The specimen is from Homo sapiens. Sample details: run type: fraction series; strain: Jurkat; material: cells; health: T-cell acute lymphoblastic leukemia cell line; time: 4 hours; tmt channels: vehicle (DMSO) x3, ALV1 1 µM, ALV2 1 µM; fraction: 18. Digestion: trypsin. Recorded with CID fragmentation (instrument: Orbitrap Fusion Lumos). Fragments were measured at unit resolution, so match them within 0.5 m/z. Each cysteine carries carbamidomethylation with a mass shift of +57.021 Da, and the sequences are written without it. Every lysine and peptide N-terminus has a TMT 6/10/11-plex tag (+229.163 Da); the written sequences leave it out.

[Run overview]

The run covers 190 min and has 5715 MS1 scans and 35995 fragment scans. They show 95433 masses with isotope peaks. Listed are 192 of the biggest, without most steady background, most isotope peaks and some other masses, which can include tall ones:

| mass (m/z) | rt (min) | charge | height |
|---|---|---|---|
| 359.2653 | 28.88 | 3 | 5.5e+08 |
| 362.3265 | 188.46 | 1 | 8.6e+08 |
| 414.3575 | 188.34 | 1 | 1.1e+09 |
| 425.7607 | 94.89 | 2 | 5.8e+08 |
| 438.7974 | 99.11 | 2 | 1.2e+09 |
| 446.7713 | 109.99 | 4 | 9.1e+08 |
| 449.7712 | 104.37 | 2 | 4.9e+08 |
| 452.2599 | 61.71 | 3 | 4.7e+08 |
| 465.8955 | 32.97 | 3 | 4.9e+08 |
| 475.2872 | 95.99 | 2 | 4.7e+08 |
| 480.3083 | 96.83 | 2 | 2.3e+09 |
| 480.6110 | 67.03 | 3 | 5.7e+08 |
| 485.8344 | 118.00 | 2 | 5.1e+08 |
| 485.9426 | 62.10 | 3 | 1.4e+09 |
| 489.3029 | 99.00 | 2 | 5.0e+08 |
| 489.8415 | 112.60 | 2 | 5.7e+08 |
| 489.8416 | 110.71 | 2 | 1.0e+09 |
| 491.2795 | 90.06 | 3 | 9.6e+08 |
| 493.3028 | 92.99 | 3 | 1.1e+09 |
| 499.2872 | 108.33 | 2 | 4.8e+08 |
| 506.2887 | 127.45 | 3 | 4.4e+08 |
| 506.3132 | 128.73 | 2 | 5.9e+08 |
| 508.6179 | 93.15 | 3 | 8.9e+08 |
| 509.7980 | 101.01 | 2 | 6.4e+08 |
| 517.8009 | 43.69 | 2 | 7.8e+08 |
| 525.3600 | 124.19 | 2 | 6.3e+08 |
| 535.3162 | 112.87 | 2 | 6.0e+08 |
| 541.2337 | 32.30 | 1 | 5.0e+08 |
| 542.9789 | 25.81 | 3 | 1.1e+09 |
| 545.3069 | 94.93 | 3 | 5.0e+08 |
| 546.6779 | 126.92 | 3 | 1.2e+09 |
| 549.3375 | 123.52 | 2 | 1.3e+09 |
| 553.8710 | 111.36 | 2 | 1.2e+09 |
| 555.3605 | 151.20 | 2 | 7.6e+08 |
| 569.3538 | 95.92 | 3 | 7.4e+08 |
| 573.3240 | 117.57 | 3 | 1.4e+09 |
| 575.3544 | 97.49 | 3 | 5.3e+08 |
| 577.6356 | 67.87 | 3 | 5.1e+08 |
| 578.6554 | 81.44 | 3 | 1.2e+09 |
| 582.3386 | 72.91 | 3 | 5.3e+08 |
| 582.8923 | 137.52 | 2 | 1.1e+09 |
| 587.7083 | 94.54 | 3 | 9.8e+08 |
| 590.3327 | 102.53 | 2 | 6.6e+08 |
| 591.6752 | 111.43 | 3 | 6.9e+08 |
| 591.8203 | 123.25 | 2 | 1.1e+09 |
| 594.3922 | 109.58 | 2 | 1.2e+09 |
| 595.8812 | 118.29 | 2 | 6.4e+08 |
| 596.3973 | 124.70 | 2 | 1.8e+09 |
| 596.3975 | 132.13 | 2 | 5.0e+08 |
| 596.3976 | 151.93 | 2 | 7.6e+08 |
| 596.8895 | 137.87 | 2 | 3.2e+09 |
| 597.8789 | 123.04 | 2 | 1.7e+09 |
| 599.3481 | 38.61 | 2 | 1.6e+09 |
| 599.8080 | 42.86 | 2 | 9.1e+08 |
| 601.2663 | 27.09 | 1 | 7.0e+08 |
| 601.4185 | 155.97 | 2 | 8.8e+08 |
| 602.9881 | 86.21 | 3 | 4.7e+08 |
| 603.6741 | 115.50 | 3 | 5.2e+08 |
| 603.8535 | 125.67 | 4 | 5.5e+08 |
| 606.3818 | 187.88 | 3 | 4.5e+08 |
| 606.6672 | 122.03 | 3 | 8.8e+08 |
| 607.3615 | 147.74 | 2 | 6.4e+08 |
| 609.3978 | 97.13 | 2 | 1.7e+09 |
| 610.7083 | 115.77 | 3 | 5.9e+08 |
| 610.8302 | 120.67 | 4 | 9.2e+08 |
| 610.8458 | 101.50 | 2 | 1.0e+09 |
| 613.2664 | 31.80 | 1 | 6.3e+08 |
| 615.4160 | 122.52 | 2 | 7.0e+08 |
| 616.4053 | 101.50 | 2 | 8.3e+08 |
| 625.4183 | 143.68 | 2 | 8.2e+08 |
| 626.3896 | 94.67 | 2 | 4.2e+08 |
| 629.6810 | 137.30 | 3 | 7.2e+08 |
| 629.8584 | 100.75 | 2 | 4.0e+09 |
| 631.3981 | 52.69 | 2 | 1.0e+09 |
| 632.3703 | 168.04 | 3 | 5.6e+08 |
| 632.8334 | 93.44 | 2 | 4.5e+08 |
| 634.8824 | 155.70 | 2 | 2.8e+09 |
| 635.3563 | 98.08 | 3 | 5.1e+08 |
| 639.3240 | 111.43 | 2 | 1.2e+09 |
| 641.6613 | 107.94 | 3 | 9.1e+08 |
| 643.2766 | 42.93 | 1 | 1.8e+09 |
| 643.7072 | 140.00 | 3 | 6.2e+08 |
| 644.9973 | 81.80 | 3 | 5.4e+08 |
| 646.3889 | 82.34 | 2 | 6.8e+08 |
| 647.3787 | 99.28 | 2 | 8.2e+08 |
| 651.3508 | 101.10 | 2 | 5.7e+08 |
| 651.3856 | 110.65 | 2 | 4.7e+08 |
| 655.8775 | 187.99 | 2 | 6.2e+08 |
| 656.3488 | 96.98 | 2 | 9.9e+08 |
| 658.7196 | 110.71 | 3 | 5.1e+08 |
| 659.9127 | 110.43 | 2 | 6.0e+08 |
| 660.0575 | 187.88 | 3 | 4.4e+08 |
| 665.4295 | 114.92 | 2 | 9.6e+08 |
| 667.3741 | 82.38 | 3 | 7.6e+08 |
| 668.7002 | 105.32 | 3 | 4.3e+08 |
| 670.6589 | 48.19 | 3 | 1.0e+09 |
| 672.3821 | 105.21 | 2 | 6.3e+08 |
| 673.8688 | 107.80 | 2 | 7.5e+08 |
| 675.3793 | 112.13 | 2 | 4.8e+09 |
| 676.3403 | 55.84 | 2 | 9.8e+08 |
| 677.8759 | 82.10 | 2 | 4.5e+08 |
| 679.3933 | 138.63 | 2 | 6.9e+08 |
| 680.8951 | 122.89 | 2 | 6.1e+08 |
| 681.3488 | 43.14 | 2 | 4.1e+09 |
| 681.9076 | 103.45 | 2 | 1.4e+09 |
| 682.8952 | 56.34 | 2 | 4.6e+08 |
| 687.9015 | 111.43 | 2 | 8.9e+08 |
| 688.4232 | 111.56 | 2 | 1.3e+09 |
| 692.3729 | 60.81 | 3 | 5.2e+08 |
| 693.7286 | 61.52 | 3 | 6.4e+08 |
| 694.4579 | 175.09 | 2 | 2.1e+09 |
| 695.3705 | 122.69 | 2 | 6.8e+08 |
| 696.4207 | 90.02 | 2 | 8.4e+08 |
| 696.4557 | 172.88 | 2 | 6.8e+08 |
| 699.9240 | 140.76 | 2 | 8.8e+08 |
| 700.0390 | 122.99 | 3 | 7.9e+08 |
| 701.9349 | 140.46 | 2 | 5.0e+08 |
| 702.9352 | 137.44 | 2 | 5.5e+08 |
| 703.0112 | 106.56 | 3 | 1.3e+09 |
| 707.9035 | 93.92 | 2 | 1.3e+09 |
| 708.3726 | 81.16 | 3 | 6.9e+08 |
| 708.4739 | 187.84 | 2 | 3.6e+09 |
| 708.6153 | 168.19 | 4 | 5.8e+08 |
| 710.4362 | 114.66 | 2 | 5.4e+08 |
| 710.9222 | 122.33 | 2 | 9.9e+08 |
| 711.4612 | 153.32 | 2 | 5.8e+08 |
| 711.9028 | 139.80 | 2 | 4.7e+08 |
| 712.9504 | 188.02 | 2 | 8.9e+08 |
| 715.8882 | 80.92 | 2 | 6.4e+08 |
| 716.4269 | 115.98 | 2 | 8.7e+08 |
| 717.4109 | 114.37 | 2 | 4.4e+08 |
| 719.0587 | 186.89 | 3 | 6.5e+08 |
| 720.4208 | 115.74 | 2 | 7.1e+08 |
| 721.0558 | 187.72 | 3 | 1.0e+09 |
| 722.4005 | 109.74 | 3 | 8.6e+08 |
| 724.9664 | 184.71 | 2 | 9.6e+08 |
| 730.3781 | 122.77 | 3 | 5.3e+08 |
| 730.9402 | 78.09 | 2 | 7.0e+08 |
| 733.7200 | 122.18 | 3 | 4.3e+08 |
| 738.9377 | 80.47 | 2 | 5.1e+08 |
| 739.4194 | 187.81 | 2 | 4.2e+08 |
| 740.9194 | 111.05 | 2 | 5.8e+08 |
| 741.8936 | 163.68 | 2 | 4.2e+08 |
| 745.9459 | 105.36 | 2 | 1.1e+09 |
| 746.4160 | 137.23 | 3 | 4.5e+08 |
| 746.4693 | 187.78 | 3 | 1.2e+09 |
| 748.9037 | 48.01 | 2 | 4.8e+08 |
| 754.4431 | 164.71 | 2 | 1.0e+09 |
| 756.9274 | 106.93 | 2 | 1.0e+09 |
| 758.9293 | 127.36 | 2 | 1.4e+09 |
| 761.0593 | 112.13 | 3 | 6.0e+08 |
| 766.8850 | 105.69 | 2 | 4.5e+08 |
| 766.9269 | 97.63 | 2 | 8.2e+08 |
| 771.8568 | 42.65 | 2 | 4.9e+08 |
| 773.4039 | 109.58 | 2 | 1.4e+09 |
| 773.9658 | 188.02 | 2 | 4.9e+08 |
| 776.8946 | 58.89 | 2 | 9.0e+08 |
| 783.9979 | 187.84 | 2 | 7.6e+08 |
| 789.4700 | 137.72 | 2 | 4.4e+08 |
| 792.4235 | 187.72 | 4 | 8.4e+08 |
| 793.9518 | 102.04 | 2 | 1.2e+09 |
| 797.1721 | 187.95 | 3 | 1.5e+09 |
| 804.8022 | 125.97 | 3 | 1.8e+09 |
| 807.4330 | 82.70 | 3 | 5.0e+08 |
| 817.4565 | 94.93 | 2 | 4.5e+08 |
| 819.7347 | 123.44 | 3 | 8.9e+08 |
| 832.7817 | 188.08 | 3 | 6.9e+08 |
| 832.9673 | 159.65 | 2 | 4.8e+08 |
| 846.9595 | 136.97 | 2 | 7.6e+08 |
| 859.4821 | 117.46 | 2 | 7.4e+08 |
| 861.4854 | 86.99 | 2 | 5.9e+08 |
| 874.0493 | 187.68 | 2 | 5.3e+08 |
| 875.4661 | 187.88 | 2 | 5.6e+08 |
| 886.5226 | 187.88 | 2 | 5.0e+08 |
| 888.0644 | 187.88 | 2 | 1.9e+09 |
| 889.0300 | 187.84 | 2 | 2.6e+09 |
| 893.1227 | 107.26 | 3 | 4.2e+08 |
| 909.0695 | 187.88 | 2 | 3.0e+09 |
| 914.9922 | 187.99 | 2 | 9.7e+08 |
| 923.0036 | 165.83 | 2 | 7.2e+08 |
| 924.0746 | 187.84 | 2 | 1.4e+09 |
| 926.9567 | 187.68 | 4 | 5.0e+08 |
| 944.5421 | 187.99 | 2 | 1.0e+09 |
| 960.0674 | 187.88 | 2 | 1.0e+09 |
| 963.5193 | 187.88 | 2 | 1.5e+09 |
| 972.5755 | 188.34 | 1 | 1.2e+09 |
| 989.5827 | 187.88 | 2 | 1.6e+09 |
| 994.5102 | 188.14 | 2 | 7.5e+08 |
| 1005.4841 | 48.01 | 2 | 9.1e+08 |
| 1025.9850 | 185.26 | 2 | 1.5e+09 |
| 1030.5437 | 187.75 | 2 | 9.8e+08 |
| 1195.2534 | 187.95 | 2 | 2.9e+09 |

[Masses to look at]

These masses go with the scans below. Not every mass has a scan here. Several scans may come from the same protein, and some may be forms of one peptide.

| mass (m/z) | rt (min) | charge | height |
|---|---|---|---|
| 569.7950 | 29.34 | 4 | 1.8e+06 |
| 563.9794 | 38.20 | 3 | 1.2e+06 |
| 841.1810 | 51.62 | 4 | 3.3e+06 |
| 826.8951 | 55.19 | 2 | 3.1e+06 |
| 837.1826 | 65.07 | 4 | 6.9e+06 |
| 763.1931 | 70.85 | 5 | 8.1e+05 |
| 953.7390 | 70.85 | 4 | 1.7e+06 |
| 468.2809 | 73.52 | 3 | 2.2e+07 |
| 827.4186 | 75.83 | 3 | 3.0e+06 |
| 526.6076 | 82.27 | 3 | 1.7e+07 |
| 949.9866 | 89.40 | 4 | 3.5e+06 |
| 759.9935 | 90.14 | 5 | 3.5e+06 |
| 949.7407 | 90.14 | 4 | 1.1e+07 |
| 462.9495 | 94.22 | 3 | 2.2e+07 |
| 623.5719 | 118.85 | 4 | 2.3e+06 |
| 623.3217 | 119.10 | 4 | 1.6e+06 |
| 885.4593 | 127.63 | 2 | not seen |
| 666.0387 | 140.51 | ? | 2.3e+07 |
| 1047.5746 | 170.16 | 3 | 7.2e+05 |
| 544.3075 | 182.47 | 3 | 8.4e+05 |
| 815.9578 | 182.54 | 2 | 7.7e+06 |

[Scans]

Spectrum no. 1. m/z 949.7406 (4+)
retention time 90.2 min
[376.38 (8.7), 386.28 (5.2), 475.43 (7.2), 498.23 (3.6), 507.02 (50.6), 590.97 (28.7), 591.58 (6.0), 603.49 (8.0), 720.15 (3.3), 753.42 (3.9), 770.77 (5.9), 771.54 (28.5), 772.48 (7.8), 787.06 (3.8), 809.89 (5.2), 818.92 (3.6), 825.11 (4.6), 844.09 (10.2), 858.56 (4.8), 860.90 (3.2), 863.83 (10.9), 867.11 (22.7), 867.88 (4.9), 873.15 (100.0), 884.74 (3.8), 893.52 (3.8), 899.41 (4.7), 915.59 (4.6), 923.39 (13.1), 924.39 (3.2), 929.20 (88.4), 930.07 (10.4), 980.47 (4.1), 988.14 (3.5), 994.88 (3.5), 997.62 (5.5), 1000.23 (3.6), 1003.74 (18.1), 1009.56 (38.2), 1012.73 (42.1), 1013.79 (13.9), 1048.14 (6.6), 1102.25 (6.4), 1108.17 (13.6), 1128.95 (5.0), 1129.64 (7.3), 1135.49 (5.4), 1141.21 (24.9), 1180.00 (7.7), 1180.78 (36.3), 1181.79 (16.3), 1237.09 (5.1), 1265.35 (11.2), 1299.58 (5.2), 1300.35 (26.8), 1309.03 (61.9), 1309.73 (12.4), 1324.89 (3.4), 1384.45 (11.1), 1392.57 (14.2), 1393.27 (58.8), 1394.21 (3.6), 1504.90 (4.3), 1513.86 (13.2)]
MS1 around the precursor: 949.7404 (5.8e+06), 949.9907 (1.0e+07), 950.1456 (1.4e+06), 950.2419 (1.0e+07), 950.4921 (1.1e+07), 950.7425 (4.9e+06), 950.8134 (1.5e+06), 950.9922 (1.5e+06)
Marked peaks:
| m/z | ion |
|---|---|
| 376.38 | y1 |
| 475.43 | y2 |
| 507.02 | y8^2+ |
| 590.97 | y10^2+ |
| 603.49 | y3 |
| 720.15 | y13^2+ |
| 771.54 | y5 |
| 772.48 | y5 isotope |
| 844.09 | b21^3+ |
| 858.56 | y6 |
| 873.15 | b22^3+ |
| 915.59 | y7 |
| 929.20 | b24^3+ |
| 1009.56 | b27^3+ or y27^3+ |
| 1012.73 | y8 |
| 1013.79 | y8 isotope |
| 1108.17 | b30^3+ |
| 1141.21 | b31^3+ |
| 1180.78 | y10 |
| 1181.79 | y10 isotope |
| 1265.35 | b21^2+ |
| 1309.03 | b22^2+ |
| 1324.89 | y12 |
| 1392.57 | b24^2+ |
Best hit: SRPEAVSHPLNTVTEDMYTNGSPAPGSPAQVK 0.90

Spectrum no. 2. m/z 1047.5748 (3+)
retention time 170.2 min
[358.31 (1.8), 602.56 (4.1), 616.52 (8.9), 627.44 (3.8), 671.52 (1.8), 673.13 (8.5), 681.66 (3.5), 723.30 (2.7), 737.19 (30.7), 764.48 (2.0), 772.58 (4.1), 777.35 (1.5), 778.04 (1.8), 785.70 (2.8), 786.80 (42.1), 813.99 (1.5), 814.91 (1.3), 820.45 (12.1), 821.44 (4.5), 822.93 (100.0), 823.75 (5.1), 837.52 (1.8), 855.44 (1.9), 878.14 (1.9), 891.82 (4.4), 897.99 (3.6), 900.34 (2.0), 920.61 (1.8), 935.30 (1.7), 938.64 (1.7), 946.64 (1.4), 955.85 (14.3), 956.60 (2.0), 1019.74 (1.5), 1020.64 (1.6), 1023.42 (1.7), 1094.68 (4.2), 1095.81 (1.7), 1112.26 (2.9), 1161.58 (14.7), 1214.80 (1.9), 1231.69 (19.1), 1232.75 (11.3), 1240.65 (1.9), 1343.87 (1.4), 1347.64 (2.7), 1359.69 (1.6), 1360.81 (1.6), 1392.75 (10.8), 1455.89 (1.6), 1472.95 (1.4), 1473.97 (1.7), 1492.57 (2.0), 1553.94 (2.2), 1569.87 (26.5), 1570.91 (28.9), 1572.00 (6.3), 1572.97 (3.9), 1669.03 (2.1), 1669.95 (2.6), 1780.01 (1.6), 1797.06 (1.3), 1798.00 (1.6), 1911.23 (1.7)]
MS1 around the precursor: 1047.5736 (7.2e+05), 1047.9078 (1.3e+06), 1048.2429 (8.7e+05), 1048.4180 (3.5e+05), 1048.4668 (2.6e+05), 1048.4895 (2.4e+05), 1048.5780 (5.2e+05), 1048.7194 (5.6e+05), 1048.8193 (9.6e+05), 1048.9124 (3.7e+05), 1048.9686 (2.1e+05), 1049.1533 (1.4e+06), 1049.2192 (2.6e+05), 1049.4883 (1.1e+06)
Marked peaks:
| m/z | ion |
|---|---|
| 358.31 | b1 |
| 616.52 | b10^2+ or y11^2+ |
| 627.44 | b4 |
| 673.13 | b11^2+ |
| 723.30 | y6 |
| 737.19 | y13^2+ or b12^2+ |
| 785.70 | y14^2+ |
| 786.80 | b13^2+ |
| 820.45 | y7 |
| 821.44 | y7 isotope |
| 837.52 | b6 |
| 891.82 | b15^2+ |
| 938.64 | b7 |
| 955.85 | b16^2+ or y17^2+ |
| 1094.68 | b9 |
| 1095.81 | b9 isotope |
| 1161.58 | b20^2+ |
| 1231.69 | y11 |
| 1232.75 | y11 isotope |
| 1347.64 | b23^2+ |
| 1553.94 | b13-H2O |
| 1569.87 | y14 |
| 1570.91 | y14 isotope |
| 1572.00 | b13 |
| 1572.97 | b13 isotope |
Best hit: QPATPLTVGHLQVPLQPSQVPQFSEGR 0.99

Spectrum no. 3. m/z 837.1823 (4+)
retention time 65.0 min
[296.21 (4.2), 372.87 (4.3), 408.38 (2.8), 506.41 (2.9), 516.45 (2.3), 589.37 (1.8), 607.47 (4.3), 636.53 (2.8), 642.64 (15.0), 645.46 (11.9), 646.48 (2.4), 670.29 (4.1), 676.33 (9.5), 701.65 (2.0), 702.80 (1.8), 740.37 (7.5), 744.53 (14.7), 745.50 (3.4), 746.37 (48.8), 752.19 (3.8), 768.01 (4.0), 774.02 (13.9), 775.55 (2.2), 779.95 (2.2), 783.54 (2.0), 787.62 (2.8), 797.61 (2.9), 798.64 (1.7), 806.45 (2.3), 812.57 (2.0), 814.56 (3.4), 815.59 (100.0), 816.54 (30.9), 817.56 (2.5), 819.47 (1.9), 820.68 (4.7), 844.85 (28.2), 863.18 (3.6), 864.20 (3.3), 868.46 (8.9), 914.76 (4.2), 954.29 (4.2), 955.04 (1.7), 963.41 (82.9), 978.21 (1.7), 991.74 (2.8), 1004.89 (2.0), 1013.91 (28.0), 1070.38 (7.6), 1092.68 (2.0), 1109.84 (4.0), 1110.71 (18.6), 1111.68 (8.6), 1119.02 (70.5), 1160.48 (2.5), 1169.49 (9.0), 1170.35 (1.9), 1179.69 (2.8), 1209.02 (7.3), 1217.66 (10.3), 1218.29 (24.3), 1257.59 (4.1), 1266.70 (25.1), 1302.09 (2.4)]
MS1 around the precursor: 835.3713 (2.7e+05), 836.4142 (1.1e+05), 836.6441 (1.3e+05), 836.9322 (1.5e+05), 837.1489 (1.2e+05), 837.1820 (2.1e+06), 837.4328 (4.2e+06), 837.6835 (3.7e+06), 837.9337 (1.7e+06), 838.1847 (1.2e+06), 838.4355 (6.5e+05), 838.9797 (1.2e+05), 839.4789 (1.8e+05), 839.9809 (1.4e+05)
Marked peaks:
| m/z | ion |
|---|---|
| 516.45 | b3 |
| 642.64 | y18^3+ |
| 645.46 | b4 |
| 646.48 | b4 isotope |
| 676.33 | y19^3+ |
| 701.65 | y13^2+ |
| 744.53 | b5 |
| 745.50 | b5 isotope |
| 746.37 | y21^3+ |
| 752.19 | y14^2+ |
| 774.02 | y22-H2O^3+ |
| 775.55 | y7 |
| 797.61 | b6-H2O |
| 798.64 | b6-H2O isotope |
| 815.59 | b6 |
| 816.54 | b6 isotope |
| 820.68 | y15^2+ |
| 844.85 | y24^3+ |
| 868.46 | y25^3+ |
| 963.41 | y18^2+ |
| 991.74 | b8-H2O |
| 1013.91 | y19^2+ |
| 1070.38 | y20^2+ |
| 1092.68 | b9-H2O |
| 1110.71 | b9 |
| 1111.68 | b9 isotope |
| 1119.02 | y21^2+ |
| 1169.49 | y22^2+ |
| 1217.66 | y23^2+ |
| 1302.09 | y25^2+ |
Best hit: GTQEVAPPTPLTPTSHTANTSPRPVSGMER 0.99

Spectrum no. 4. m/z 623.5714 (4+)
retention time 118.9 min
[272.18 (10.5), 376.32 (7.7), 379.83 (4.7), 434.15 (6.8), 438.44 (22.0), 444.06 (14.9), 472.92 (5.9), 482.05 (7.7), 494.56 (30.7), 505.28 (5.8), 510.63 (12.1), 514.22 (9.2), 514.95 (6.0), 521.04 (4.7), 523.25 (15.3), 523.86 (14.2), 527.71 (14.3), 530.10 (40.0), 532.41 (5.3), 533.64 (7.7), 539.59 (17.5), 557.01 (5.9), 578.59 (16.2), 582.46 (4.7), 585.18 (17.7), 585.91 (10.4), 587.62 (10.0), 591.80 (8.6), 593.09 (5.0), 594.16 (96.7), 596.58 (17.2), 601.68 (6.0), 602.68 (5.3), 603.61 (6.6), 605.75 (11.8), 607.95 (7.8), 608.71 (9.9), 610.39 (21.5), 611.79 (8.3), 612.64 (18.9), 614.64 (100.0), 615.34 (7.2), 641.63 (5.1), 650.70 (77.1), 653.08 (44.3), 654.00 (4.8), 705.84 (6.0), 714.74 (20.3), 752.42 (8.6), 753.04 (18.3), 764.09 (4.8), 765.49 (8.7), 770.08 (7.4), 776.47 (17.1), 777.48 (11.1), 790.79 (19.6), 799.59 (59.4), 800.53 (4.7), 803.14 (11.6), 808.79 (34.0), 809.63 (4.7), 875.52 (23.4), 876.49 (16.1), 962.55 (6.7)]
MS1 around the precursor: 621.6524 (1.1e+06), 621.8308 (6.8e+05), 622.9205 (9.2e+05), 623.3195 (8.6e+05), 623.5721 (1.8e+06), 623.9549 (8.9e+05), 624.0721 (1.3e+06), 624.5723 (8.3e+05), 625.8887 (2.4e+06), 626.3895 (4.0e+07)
Marked peaks:
| m/z | ion |
|---|---|
| 376.32 | y1 |
| 587.62 | b8-H2O^2+ |
| 594.16 | y8^2+ |
| 596.58 | b8^2+ |
| 612.64 | y3 |
| 650.70 | y9^2+ |
| 653.08 | b9^2+ |
| 752.42 | b11^2+ |
| 765.49 | y11^2+ |
| 776.47 | b4 |
| 777.48 | b4 isotope |
| 803.14 | b12^2+ |
| 808.79 | y12^2+ |
| 875.52 | b5 |
| 876.49 | b5 isotope |
| 962.55 | b6 |
Best hit: NMDWVSTQLQATCN[Deamidated]VHK 0.55; or NMDWVSTQLQATCNVHK as its M+1 isotope 0.30

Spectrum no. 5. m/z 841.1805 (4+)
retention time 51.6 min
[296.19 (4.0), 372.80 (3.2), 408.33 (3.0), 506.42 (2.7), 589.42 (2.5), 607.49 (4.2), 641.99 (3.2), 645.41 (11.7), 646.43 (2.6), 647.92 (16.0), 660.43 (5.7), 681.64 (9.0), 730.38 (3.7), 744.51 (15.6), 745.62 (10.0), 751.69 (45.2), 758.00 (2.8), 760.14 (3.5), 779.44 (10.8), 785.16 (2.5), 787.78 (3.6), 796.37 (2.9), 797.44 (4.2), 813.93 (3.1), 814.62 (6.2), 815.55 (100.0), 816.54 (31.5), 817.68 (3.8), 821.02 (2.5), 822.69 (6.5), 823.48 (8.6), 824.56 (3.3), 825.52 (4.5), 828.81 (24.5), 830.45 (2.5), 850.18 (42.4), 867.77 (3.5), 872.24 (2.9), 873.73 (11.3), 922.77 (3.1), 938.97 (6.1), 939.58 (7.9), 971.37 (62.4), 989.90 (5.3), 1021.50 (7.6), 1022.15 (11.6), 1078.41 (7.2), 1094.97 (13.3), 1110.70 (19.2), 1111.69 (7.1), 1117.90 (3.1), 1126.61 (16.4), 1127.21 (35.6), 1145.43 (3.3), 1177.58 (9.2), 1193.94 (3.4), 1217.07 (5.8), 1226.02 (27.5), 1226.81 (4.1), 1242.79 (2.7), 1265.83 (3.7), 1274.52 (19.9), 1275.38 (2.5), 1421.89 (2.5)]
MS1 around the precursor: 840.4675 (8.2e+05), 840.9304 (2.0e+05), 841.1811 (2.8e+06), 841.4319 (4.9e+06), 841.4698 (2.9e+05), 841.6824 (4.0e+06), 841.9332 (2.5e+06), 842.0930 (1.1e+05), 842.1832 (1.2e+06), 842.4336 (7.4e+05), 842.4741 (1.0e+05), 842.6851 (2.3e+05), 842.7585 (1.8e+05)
Relative to scan 3, this peptide measures about 15.99 Da heavier. The peaks in common include scan 3's b4, b5, b6 and b9. Shifted by that mass, divided by the ion's charge: that scan's y15^2+ to 828.81, y18^3+ to 647.92, y19^2+ to 1021.50, y19^3+ to 681.64, y20^2+ to 1078.41.
Marked peaks:
| m/z | ion |
|---|---|
| 645.41 | b4 |
| 646.43 | b4 isotope |
| 647.92 | y18^3+ |
| 681.64 | y19^3+ |
| 744.51 | b5 |
| 751.69 | y21^3+ |
| 797.44 | b6-H2O |
| 815.55 | b6 |
| 816.54 | b6 isotope |
| 828.81 | y15^2+ |
| 850.18 | y24^3+ |
| 872.24 | y16^2+ |
| 873.73 | y25^3+ |
| 971.37 | y18^2+ or b27^3+ |
| 1021.50 | y19^2+ |
| 1078.41 | y20^2+ |
| 1110.70 | b9 |
| 1111.69 | b9 isotope |
| 1126.61 | y21^2+ |
| 1226.02 | y23^2+ |
| 1274.52 | y24^2+ |
| 1421.89 | b12 |
Best hit: GTQEVAPPTPLTPTSHTANTSPRPVSGM[Oxidation]ER 0.90

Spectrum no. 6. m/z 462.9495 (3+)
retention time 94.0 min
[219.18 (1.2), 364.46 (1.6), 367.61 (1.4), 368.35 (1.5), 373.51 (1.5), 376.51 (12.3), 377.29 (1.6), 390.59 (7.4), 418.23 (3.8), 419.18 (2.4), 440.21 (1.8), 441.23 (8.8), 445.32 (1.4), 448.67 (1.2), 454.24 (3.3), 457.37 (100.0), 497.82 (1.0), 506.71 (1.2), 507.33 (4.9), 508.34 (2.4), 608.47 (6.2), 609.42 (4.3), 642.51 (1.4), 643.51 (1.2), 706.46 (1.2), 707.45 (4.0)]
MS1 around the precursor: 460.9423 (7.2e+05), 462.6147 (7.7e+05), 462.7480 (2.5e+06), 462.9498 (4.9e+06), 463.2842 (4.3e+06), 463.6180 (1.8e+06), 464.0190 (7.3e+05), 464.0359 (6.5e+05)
Marked peaks:
| m/z | ion |
|---|---|
| 376.51 | y1 |
| 390.59 | b4^2+ |
| 441.23 | b5^2+ |
| 457.37 | parent-H2O^3+ |
| 507.33 | y2 |
| 608.47 | y3 |
Best hit: ILWHTMK 0.90

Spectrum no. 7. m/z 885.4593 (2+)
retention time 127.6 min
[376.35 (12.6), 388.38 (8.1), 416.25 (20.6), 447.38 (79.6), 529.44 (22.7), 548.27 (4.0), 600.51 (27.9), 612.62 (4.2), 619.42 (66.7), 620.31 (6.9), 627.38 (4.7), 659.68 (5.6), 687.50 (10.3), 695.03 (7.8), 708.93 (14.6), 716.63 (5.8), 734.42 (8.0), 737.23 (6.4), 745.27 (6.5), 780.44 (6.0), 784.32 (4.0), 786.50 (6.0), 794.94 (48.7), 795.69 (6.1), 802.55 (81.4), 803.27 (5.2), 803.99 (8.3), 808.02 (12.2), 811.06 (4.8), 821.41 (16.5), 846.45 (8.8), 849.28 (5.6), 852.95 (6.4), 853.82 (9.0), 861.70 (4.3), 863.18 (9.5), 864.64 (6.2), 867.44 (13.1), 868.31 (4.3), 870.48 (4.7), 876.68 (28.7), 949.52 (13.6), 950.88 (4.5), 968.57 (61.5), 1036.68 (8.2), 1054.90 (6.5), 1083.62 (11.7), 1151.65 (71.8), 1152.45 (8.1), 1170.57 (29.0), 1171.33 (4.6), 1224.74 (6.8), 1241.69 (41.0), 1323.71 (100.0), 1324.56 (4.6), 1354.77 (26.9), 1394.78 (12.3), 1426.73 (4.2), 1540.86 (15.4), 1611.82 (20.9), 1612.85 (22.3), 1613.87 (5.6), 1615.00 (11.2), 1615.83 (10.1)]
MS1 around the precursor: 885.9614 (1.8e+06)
Marked peaks:
| m/z | ion |
|---|---|
| 376.35 | y1 |
| 388.38 | a1 |
| 416.25 | b1 |
| 447.38 | y2 |
| 529.44 | b2 |
| 600.51 | b3 |
| 619.42 | y4 |
| 620.31 | y4 isotope |
| 687.50 | b4 |
| 734.42 | y5 |
| 802.55 | b5 |
| 821.41 | y6 |
| 876.68 | parent-H2O^2+ |
| 949.52 | b6 |
| 968.57 | y7 |
| 1036.68 | b7 |
| 1083.62 | y8 |
| 1151.65 | b8 |
| 1152.45 | b8 isotope |
| 1170.57 | y9 |
| 1224.74 | y10-NH3 |
| 1241.69 | y10 |
| 1323.71 | b10 |
| 1324.56 | b10 isotope |
| 1354.77 | y11 |
| 1394.78 | b11 |
Best hit: WLASDFSDGDAK 0.99

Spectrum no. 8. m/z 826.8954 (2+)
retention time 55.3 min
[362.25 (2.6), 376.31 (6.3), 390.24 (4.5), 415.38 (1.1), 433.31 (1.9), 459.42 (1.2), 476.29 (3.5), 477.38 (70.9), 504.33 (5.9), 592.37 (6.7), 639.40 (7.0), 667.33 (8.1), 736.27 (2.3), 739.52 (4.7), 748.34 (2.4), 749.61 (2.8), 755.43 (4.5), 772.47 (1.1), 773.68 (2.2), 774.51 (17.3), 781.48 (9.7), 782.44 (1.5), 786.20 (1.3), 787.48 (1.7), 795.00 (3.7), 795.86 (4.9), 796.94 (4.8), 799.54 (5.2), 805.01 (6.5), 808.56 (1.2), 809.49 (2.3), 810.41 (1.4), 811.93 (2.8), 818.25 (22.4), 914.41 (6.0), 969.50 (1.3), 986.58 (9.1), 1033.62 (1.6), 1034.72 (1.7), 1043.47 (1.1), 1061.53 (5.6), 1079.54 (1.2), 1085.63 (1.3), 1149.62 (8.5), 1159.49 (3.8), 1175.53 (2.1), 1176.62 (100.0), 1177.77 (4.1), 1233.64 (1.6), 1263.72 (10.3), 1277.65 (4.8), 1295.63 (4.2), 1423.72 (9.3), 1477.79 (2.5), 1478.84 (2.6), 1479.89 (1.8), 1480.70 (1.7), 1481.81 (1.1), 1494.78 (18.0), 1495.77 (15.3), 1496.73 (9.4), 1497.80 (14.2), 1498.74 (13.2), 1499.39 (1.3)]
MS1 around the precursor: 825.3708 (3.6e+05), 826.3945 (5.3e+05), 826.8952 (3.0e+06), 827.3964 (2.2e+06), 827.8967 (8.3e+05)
Marked peaks:
| m/z | ion |
|---|---|
| 362.25 | a1 |
| 376.31 | y1 |
| 390.24 | b1 |
| 476.29 | a2 |
| 477.38 | y2 |
| 504.33 | b2 |
| 592.37 | y3 |
| 639.40 | a3 |
| 667.33 | b3 |
| 739.52 | y4 |
| 808.56 | y5-H2O |
| 818.25 | parent-H2O^2+ |
| 914.41 | b5 |
| 986.58 | y6 |
| 1043.47 | b6-H2O |
| 1061.53 | b6 |
| 1149.62 | y7 |
| 1159.49 | b7-NH3 |
| 1176.62 | b7 |
| 1177.77 | b7 isotope |
| 1263.72 | y8 |
| 1277.65 | b8 |
Best hit: CNYCSFDTK 0.99

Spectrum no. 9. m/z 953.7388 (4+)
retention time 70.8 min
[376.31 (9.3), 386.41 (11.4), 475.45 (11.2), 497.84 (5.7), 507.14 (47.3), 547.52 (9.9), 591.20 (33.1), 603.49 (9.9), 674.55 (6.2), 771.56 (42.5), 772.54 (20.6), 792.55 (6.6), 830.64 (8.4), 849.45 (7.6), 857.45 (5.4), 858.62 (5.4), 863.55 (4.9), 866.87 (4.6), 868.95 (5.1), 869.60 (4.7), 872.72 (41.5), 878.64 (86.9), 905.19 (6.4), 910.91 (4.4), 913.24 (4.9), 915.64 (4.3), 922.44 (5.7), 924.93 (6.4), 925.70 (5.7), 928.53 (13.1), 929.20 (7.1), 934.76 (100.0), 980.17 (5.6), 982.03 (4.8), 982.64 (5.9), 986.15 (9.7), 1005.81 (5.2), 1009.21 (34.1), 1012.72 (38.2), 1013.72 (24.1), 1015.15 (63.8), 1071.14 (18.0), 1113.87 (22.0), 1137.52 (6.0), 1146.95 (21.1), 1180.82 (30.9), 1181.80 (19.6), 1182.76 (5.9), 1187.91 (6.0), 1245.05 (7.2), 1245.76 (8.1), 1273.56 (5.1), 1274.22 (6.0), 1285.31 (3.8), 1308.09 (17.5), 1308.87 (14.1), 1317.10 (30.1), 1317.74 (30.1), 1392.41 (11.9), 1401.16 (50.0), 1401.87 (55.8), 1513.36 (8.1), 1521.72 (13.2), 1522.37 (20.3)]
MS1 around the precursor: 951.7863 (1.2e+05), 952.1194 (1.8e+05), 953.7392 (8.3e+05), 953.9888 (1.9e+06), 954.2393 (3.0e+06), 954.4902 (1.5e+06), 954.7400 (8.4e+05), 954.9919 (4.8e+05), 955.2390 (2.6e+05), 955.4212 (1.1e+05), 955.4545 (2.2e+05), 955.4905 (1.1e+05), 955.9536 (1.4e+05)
Compared with scan 1, the neutral mass is about 15.99 Da heavier. Shared peaks include that scan's y2, y3, y5, y7, y8, y8^2+, y10 and y10^2+. Moved by the same mass, divided by the ion's charge: scan 1's b22^2+ to 1317.10.
Marked peaks:
| m/z | ion |
|---|---|
| 376.31 | y1 |
| 475.45 | y2 |
| 507.14 | y8^2+ |
| 547.52 | b8^2+ |
| 591.20 | y10^2+ |
| 603.49 | y3 |
| 674.55 | y4 |
| 771.56 | y5 |
| 772.54 | y5 isotope |
| 869.60 | b6 |
| 915.64 | y7 |
| 1012.72 | y8 |
| 1013.72 | y8 isotope |
| 1015.15 | y27^3+ |
| 1180.82 | y10 |
| 1181.80 | y10 isotope |
| 1187.91 | b19^2+ |
| 1317.10 | b22^2+ |
| 1401.16 | b24^2+ |
| 1521.72 | y27^2+ or b27^2+ |
Best hit: SRPEAVSHPLNTVTEDM[Oxidation]YTNGSPAPGSPAQVK 0.99

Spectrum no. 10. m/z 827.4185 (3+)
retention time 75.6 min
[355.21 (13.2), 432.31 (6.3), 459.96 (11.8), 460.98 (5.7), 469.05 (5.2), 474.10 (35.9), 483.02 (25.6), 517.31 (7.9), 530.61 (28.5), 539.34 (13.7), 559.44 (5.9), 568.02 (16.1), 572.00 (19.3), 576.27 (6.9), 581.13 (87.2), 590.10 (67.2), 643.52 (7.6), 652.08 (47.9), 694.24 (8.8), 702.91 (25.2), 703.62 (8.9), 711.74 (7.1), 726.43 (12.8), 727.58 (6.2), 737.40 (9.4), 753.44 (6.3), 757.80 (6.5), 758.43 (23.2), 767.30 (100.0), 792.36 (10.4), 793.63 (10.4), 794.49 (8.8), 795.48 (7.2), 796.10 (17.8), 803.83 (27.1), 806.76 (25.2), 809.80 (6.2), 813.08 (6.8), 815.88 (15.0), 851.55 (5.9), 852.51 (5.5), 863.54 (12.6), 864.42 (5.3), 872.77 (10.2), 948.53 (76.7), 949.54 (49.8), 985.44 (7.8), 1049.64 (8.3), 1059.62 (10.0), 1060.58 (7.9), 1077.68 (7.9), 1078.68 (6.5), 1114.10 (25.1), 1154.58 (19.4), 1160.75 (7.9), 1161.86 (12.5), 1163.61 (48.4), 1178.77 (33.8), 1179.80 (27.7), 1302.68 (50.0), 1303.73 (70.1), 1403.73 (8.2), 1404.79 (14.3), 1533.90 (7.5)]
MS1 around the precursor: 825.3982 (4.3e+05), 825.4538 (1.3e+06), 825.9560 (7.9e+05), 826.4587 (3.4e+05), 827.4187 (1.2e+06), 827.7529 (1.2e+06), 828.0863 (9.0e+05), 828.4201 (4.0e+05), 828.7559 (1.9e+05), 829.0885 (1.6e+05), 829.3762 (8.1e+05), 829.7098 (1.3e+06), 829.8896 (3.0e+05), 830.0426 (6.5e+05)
Marked peaks:
| m/z | ion |
|---|---|
| 432.31 | b5^2+ |
| 483.02 | b6^2+ |
| 590.10 | b8^2+ |
| 652.08 | y12^2+ |
| 726.43 | b4 |
| 727.58 | b4 isotope |
| 737.40 | y6 |
| 767.30 | b11^2+ |
| 806.76 | b12-H2O^2+ |
| 809.80 | y15^2+ |
| 815.88 | b12^2+ |
| 851.55 | y8 |
| 863.54 | b5 |
| 864.42 | b5 isotope |
| 872.77 | b14^2+ |
| 948.53 | y9 |
| 949.54 | y9 isotope |
| 985.44 | b16^2+ |
| 1059.62 | b7-H2O or y10-NH3 |
| 1077.68 | b7 |
| 1078.68 | b7 isotope |
| 1154.58 | b19-H2O^2+ or b19-NH3^2+ |
| 1160.75 | b8-H2O |
| 1178.77 | b8 |
| 1179.80 | b8 isotope |
| 1302.68 | y12 |
| 1403.73 | y13 |
| 1404.79 | b10 |
Best hit: YLYGHTLTPEQPGGPQQEVH 0.99

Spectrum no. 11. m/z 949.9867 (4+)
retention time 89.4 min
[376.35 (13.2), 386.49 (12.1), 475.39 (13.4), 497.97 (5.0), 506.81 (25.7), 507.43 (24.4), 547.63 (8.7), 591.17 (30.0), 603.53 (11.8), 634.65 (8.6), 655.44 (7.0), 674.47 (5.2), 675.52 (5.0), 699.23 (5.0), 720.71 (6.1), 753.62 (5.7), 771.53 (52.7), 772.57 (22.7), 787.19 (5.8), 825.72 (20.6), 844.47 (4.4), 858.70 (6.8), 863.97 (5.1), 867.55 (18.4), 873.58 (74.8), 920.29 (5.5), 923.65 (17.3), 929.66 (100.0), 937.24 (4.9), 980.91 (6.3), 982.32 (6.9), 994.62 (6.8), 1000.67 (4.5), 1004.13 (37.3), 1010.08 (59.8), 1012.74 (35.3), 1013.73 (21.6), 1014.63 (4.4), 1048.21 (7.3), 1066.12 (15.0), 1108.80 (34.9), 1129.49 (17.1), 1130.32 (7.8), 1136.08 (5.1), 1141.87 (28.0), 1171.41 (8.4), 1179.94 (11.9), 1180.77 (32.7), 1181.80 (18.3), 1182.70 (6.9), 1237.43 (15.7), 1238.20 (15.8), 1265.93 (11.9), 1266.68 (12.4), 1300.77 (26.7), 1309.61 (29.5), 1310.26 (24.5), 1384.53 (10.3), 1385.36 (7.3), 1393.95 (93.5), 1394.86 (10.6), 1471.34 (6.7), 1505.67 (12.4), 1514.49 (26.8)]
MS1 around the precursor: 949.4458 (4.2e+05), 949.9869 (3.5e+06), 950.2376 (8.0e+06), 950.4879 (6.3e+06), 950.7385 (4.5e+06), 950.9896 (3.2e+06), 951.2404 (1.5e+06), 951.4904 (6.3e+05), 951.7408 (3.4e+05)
Marked peaks:
| m/z | ion |
|---|---|
| 376.35 | y1 |
| 475.39 | y2 |
| 506.81 | y8^2+ |
| 547.63 | b8^2+ |
| 591.17 | y10^2+ |
| 603.53 | y3 |
| 634.65 | y11^2+ |
| 674.47 | y4 |
| 771.53 | y5 |
| 772.57 | y5 isotope |
| 858.70 | y6 |
| 873.58 | b22^3+ |
| 994.62 | y8-H2O |
| 1010.08 | y27^3+ |
| 1012.74 | y8 |
| 1013.73 | y8 isotope |
| 1048.21 | b17^2+ |
| 1129.49 | b18^2+ |
| 1171.41 | b19-H2O^2+ |
| 1180.77 | y10 |
| 1181.80 | y10 isotope |
| 1237.43 | b20^2+ |
| 1265.93 | b21^2+ |
| 1309.61 | b22^2+ |
| 1514.49 | y27^2+ |
Best hit: SRPEAVSHPLN[Deamidated]TVTEDMYTNGSPAPGSPAQVK 0.35; or SRPEAVSHPLNTVTEDMYTN[Deamidated]GSPAPGSPAQVK 0.05

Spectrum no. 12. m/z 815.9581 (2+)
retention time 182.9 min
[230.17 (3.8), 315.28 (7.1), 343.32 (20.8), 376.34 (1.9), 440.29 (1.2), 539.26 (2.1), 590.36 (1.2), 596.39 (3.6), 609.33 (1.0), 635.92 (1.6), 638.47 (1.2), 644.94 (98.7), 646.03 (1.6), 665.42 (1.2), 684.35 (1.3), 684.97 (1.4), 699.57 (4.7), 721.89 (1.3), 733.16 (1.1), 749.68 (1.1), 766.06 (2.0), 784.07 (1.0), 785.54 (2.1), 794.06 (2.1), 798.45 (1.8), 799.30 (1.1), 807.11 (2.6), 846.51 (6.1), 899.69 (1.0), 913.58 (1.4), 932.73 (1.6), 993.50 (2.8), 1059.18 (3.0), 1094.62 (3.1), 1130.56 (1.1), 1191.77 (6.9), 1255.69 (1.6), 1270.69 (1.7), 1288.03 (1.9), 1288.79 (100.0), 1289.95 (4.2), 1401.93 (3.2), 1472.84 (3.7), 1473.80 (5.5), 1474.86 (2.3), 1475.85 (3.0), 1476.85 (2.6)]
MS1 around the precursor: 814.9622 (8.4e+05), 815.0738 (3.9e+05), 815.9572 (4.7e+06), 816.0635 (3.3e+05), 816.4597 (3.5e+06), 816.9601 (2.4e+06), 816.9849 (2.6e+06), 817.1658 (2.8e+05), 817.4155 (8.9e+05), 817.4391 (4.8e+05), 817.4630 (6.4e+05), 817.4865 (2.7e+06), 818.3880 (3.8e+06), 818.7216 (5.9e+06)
Marked peaks:
| m/z | ion |
|---|---|
| 315.28 | a1 |
| 343.32 | b1 |
| 376.34 | y1 |
| 596.39 | y7^2+ |
| 638.47 | b4 |
| 644.94 | y8^2+ |
| 699.57 | y3 |
| 785.54 | b5 |
| 807.11 | parent-H2O^2+ |
| 846.51 | y4 |
| 993.50 | y5 |
| 1094.62 | y6 |
| 1191.77 | y7 |
| 1255.69 | b8 |
| 1270.69 | y8-H2O |
| 1288.79 | y8 |
| 1289.95 | y8 isotope |
Best hit: LPPTFFCYK 0.99

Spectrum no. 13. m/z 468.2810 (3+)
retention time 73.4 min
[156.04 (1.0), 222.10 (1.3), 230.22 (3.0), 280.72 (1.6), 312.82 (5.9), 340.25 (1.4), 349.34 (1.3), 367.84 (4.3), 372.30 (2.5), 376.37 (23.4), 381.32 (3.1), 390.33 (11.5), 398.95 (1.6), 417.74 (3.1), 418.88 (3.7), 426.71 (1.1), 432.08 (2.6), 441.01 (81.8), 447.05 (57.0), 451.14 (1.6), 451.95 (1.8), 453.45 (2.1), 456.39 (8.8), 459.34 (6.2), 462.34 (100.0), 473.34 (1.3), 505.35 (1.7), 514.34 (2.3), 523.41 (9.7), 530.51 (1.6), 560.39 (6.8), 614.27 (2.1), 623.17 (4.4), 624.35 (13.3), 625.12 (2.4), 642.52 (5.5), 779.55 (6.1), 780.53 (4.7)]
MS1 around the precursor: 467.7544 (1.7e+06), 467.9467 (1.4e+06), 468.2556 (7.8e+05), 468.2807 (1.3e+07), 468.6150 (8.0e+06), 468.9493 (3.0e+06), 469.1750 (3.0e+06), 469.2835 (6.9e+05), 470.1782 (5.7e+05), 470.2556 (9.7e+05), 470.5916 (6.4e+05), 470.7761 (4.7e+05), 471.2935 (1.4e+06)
Relative to scan 6, this peptide measures about 15.99 Da heavier. The peaks in common include that scan's b4^2+, b5^2+ and y1. Moved by the same mass: scan 6's y2 to 523.41, y3 to 624.35.
Marked peaks:
| m/z | ion |
|---|---|
| 312.82 | y3^2+ |
| 372.30 | y4-H2O^2+ |
| 376.37 | y1 |
| 390.33 | b4^2+ |
| 441.01 | b5^2+ |
| 456.39 | b2 |
| 462.34 | parent-H2O^3+ |
| 514.34 | b6^2+ |
| 523.41 | y2 |
| 624.35 | y3 |
| 642.52 | b3 |
| 779.55 | b4 |
Best hit: ILWHTM[Oxidation]K 0.99

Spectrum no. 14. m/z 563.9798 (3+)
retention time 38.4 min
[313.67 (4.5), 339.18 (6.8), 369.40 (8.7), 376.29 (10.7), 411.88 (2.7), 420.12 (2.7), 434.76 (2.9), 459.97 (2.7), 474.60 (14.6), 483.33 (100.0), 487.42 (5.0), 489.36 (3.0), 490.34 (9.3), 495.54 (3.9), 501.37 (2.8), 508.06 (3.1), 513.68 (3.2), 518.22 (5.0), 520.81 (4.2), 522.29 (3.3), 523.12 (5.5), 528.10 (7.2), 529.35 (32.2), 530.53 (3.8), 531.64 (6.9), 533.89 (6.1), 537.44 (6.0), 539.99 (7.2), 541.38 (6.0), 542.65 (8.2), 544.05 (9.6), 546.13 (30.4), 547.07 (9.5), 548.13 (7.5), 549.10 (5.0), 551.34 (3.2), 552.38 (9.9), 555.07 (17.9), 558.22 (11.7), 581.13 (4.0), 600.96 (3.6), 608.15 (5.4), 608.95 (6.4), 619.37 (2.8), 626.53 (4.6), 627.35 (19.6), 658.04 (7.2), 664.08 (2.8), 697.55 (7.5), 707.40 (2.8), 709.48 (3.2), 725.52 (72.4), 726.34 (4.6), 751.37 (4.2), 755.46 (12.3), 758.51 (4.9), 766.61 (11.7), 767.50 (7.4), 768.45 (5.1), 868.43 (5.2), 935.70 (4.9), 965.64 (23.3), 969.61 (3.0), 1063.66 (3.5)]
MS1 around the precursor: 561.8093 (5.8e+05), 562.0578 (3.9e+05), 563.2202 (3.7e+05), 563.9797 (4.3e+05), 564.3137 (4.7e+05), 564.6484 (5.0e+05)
Marked peaks:
| m/z | ion |
|---|---|
| 369.40 | y7-H2O^2+ |
| 376.29 | y4 |
| 434.76 | y8^2+ |
| 483.33 | y9^2+ |
| 490.34 | y5 |
| 501.37 | a3 |
| 529.35 | b3 |
| 530.53 | b3 isotope |
| 558.22 | parent-H2O^3+ |
| 600.96 | b9^2+ |
| 626.53 | b4 |
| 627.35 | y6 |
| 658.04 | b10^2+ |
| 725.52 | b5 |
| 726.34 | b5 isotope |
| 755.46 | y7 |
| 758.51 | b13^2+ |
| 868.43 | y8 |
| 935.70 | b7 |
| 965.64 | y9 |
| 1063.66 | b8 |
Best hit: GLEPVPIQHNGGSR 0.99

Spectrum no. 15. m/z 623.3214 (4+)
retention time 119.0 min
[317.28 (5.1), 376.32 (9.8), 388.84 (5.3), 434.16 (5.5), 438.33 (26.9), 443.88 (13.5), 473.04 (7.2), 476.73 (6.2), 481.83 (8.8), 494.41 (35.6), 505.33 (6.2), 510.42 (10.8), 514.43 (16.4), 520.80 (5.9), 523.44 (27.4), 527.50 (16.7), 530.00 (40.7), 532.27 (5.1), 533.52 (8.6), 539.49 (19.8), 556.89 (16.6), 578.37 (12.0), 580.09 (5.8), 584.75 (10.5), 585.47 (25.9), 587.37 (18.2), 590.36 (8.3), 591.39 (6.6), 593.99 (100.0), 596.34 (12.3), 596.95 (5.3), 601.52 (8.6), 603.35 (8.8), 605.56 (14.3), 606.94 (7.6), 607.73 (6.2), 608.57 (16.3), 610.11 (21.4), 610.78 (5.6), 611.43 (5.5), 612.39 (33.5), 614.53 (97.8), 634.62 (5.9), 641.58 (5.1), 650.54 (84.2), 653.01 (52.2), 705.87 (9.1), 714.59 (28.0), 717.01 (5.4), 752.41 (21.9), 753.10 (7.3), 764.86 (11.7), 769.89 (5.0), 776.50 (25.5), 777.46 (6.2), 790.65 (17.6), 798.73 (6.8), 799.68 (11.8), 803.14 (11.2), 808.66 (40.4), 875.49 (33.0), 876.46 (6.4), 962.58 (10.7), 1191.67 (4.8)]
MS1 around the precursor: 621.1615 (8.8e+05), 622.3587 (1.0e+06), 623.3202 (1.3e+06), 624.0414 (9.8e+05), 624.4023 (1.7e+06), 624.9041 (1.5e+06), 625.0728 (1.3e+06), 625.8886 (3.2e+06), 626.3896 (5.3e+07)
Marked peaks:
| m/z | ion |
|---|---|
| 376.32 | y1 |
| 434.16 | y9^3+ |
| 443.88 | y5^2+ |
| 494.41 | y6^2+ |
| 510.42 | y11^3+ |
| 530.00 | y7^2+ |
| 539.49 | y12^3+ |
| 587.37 | b8-H2O^2+ |
| 590.36 | b3 |
| 593.99 | y8^2+ |
| 596.34 | b8^2+ |
| 612.39 | y3 |
| 634.62 | y14^3+ |
| 641.58 | y9-H2O^2+ |
| 650.54 | y9^2+ |
| 653.01 | b9^2+ |
| 714.59 | y10^2+ |
| 717.01 | b10^2+ |
| 752.41 | b11^2+ |
| 764.86 | y11^2+ |
| 776.50 | b4 |
| 777.46 | b4 isotope |
| 799.68 | y12-H2O^2+ |
| 803.14 | b12^2+ |
| 808.66 | y12^2+ |
| 875.49 | b5 |
| 876.46 | b5 isotope |
| 962.58 | b6 |
| 1191.67 | b8 |
Best hit: NMDWVSTQLQATCNVHK 0.99

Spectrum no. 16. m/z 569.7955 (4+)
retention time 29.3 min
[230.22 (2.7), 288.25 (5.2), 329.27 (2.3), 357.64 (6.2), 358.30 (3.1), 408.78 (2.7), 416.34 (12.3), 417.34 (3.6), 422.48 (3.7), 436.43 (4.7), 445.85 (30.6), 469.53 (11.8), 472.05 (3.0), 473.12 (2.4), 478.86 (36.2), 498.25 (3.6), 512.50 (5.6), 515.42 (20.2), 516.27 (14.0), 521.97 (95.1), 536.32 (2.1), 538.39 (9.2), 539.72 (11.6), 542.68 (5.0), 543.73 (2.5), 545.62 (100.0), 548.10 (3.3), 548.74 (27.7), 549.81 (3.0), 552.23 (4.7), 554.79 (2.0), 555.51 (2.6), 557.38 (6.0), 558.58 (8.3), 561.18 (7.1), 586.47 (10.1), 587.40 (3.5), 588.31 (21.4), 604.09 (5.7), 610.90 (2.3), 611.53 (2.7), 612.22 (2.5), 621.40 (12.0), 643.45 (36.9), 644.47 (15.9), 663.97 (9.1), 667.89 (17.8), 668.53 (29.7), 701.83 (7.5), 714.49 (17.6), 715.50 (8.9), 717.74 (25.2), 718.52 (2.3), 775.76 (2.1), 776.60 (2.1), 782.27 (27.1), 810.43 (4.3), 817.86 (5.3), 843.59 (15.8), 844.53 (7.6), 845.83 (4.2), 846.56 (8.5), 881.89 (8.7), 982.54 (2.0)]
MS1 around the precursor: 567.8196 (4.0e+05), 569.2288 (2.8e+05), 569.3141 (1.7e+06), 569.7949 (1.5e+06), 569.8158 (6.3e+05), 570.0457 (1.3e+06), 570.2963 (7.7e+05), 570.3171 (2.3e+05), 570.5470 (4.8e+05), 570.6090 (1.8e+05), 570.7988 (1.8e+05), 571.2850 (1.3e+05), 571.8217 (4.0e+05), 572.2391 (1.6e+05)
Marked peaks:
| m/z | ion |
|---|---|
| 288.25 | y2 |
| 416.34 | y3 |
| 417.34 | y3 isotope |
| 445.85 | b10^3+ |
| 472.05 | y9^2+ |
| 478.86 | b11^3+ |
| 515.42 | y4 |
| 521.97 | b12^3+ |
| 545.62 | b13^3+ |
| 586.47 | y5 |
| 587.40 | y5 isotope |
| 588.31 | b15^3+ |
| 621.40 | b16^3+ |
| 643.45 | y6 |
| 644.47 | y6 isotope |
| 667.89 | b10^2+ |
| 714.49 | y7 |
| 715.50 | y7 isotope |
| 717.74 | b11^2+ |
| 843.59 | y8 |
| 844.53 | y8 isotope |
| 881.89 | b15^2+ |
Best hit: GHVSSHDEQQVEAGAVQLR 0.99

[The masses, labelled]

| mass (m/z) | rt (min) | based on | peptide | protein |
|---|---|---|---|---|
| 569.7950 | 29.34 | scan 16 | GHVSSHDEQQVEAGAVQLR | AKAP1 |
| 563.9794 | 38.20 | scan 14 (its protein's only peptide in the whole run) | GLEPVPIQHNGGSR | BCCIP (rests on one peptide) |
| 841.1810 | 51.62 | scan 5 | GTQEVAPPTPLTPTSHTANTSPRPVSGM[Oxidation]ER | CSNK1D |
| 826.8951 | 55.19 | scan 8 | CNYCSFDTK | ZFP64 (or a close relative) |
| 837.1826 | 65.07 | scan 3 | GTQEVAPPTPLTPTSHTANTSPRPVSGMER | CSNK1D |
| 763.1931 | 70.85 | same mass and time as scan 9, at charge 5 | SRPEAVSHPLNTVTEDM[Oxidation]YTNGSPAPGSPAQVK | MPP1 |
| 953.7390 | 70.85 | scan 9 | SRPEAVSHPLNTVTEDM[Oxidation]YTNGSPAPGSPAQVK | MPP1 |
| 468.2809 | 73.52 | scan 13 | ILWHTM[Oxidation]K | RANBP2 |
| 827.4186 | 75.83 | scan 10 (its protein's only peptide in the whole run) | YLYGHTLTPEQPGGPQQEVH | PGGHG (rests on one peptide) |
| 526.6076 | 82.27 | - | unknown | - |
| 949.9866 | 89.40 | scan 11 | SRPEAVSHPLN[Deamidated]TVTEDMYTNGSPAPGSPAQVK (only a guess) | MPP1, if the peptide is right |
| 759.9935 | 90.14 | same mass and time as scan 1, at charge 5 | SRPEAVSHPLNTVTEDMYTNGSPAPGSPAQVK | MPP1 |
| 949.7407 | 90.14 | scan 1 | SRPEAVSHPLNTVTEDMYTNGSPAPGSPAQVK | MPP1 |
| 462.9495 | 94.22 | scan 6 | ILWHTMK | RANBP2 |
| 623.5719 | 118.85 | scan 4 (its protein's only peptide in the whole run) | NMDWVSTQLQATCN[Deamidated]VHK (uncertain) | FADS1 (rests on one peptide) |
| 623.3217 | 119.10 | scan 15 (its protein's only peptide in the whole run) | NMDWVSTQLQATCNVHK | FADS1 (rests on one peptide) |
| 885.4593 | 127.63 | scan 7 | WLASDFSDGDAK | RANBP2 (or a close relative) |
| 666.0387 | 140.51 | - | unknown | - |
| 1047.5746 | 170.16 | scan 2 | QPATPLTVGHLQVPLQPSQVPQFSEGR | ZFP64 (or a close relative) |
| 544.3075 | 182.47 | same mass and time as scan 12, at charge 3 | LPPTFFCYK | RANBP2 |
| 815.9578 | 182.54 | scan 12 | LPPTFFCYK | RANBP2 |

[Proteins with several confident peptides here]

- Scans 2 and 8: 2 peptides of Isoform 6 of Zinc finger protein 64 (ZFP64, Q9NTW7-4). These scans cover residues 371-379 and 468-494 of its 679 residues. Each could also come from a close relative.
- Scans 6, 7, 12 and 13: 3 peptides of E3 SUMO-protein ligase RanBP2 (RANBP2, P49792). These scans cover residues 2107-2118, 2653-2661 and 2960-2966 of its 3224 residues. 1 of the peptides could also come from a close relative.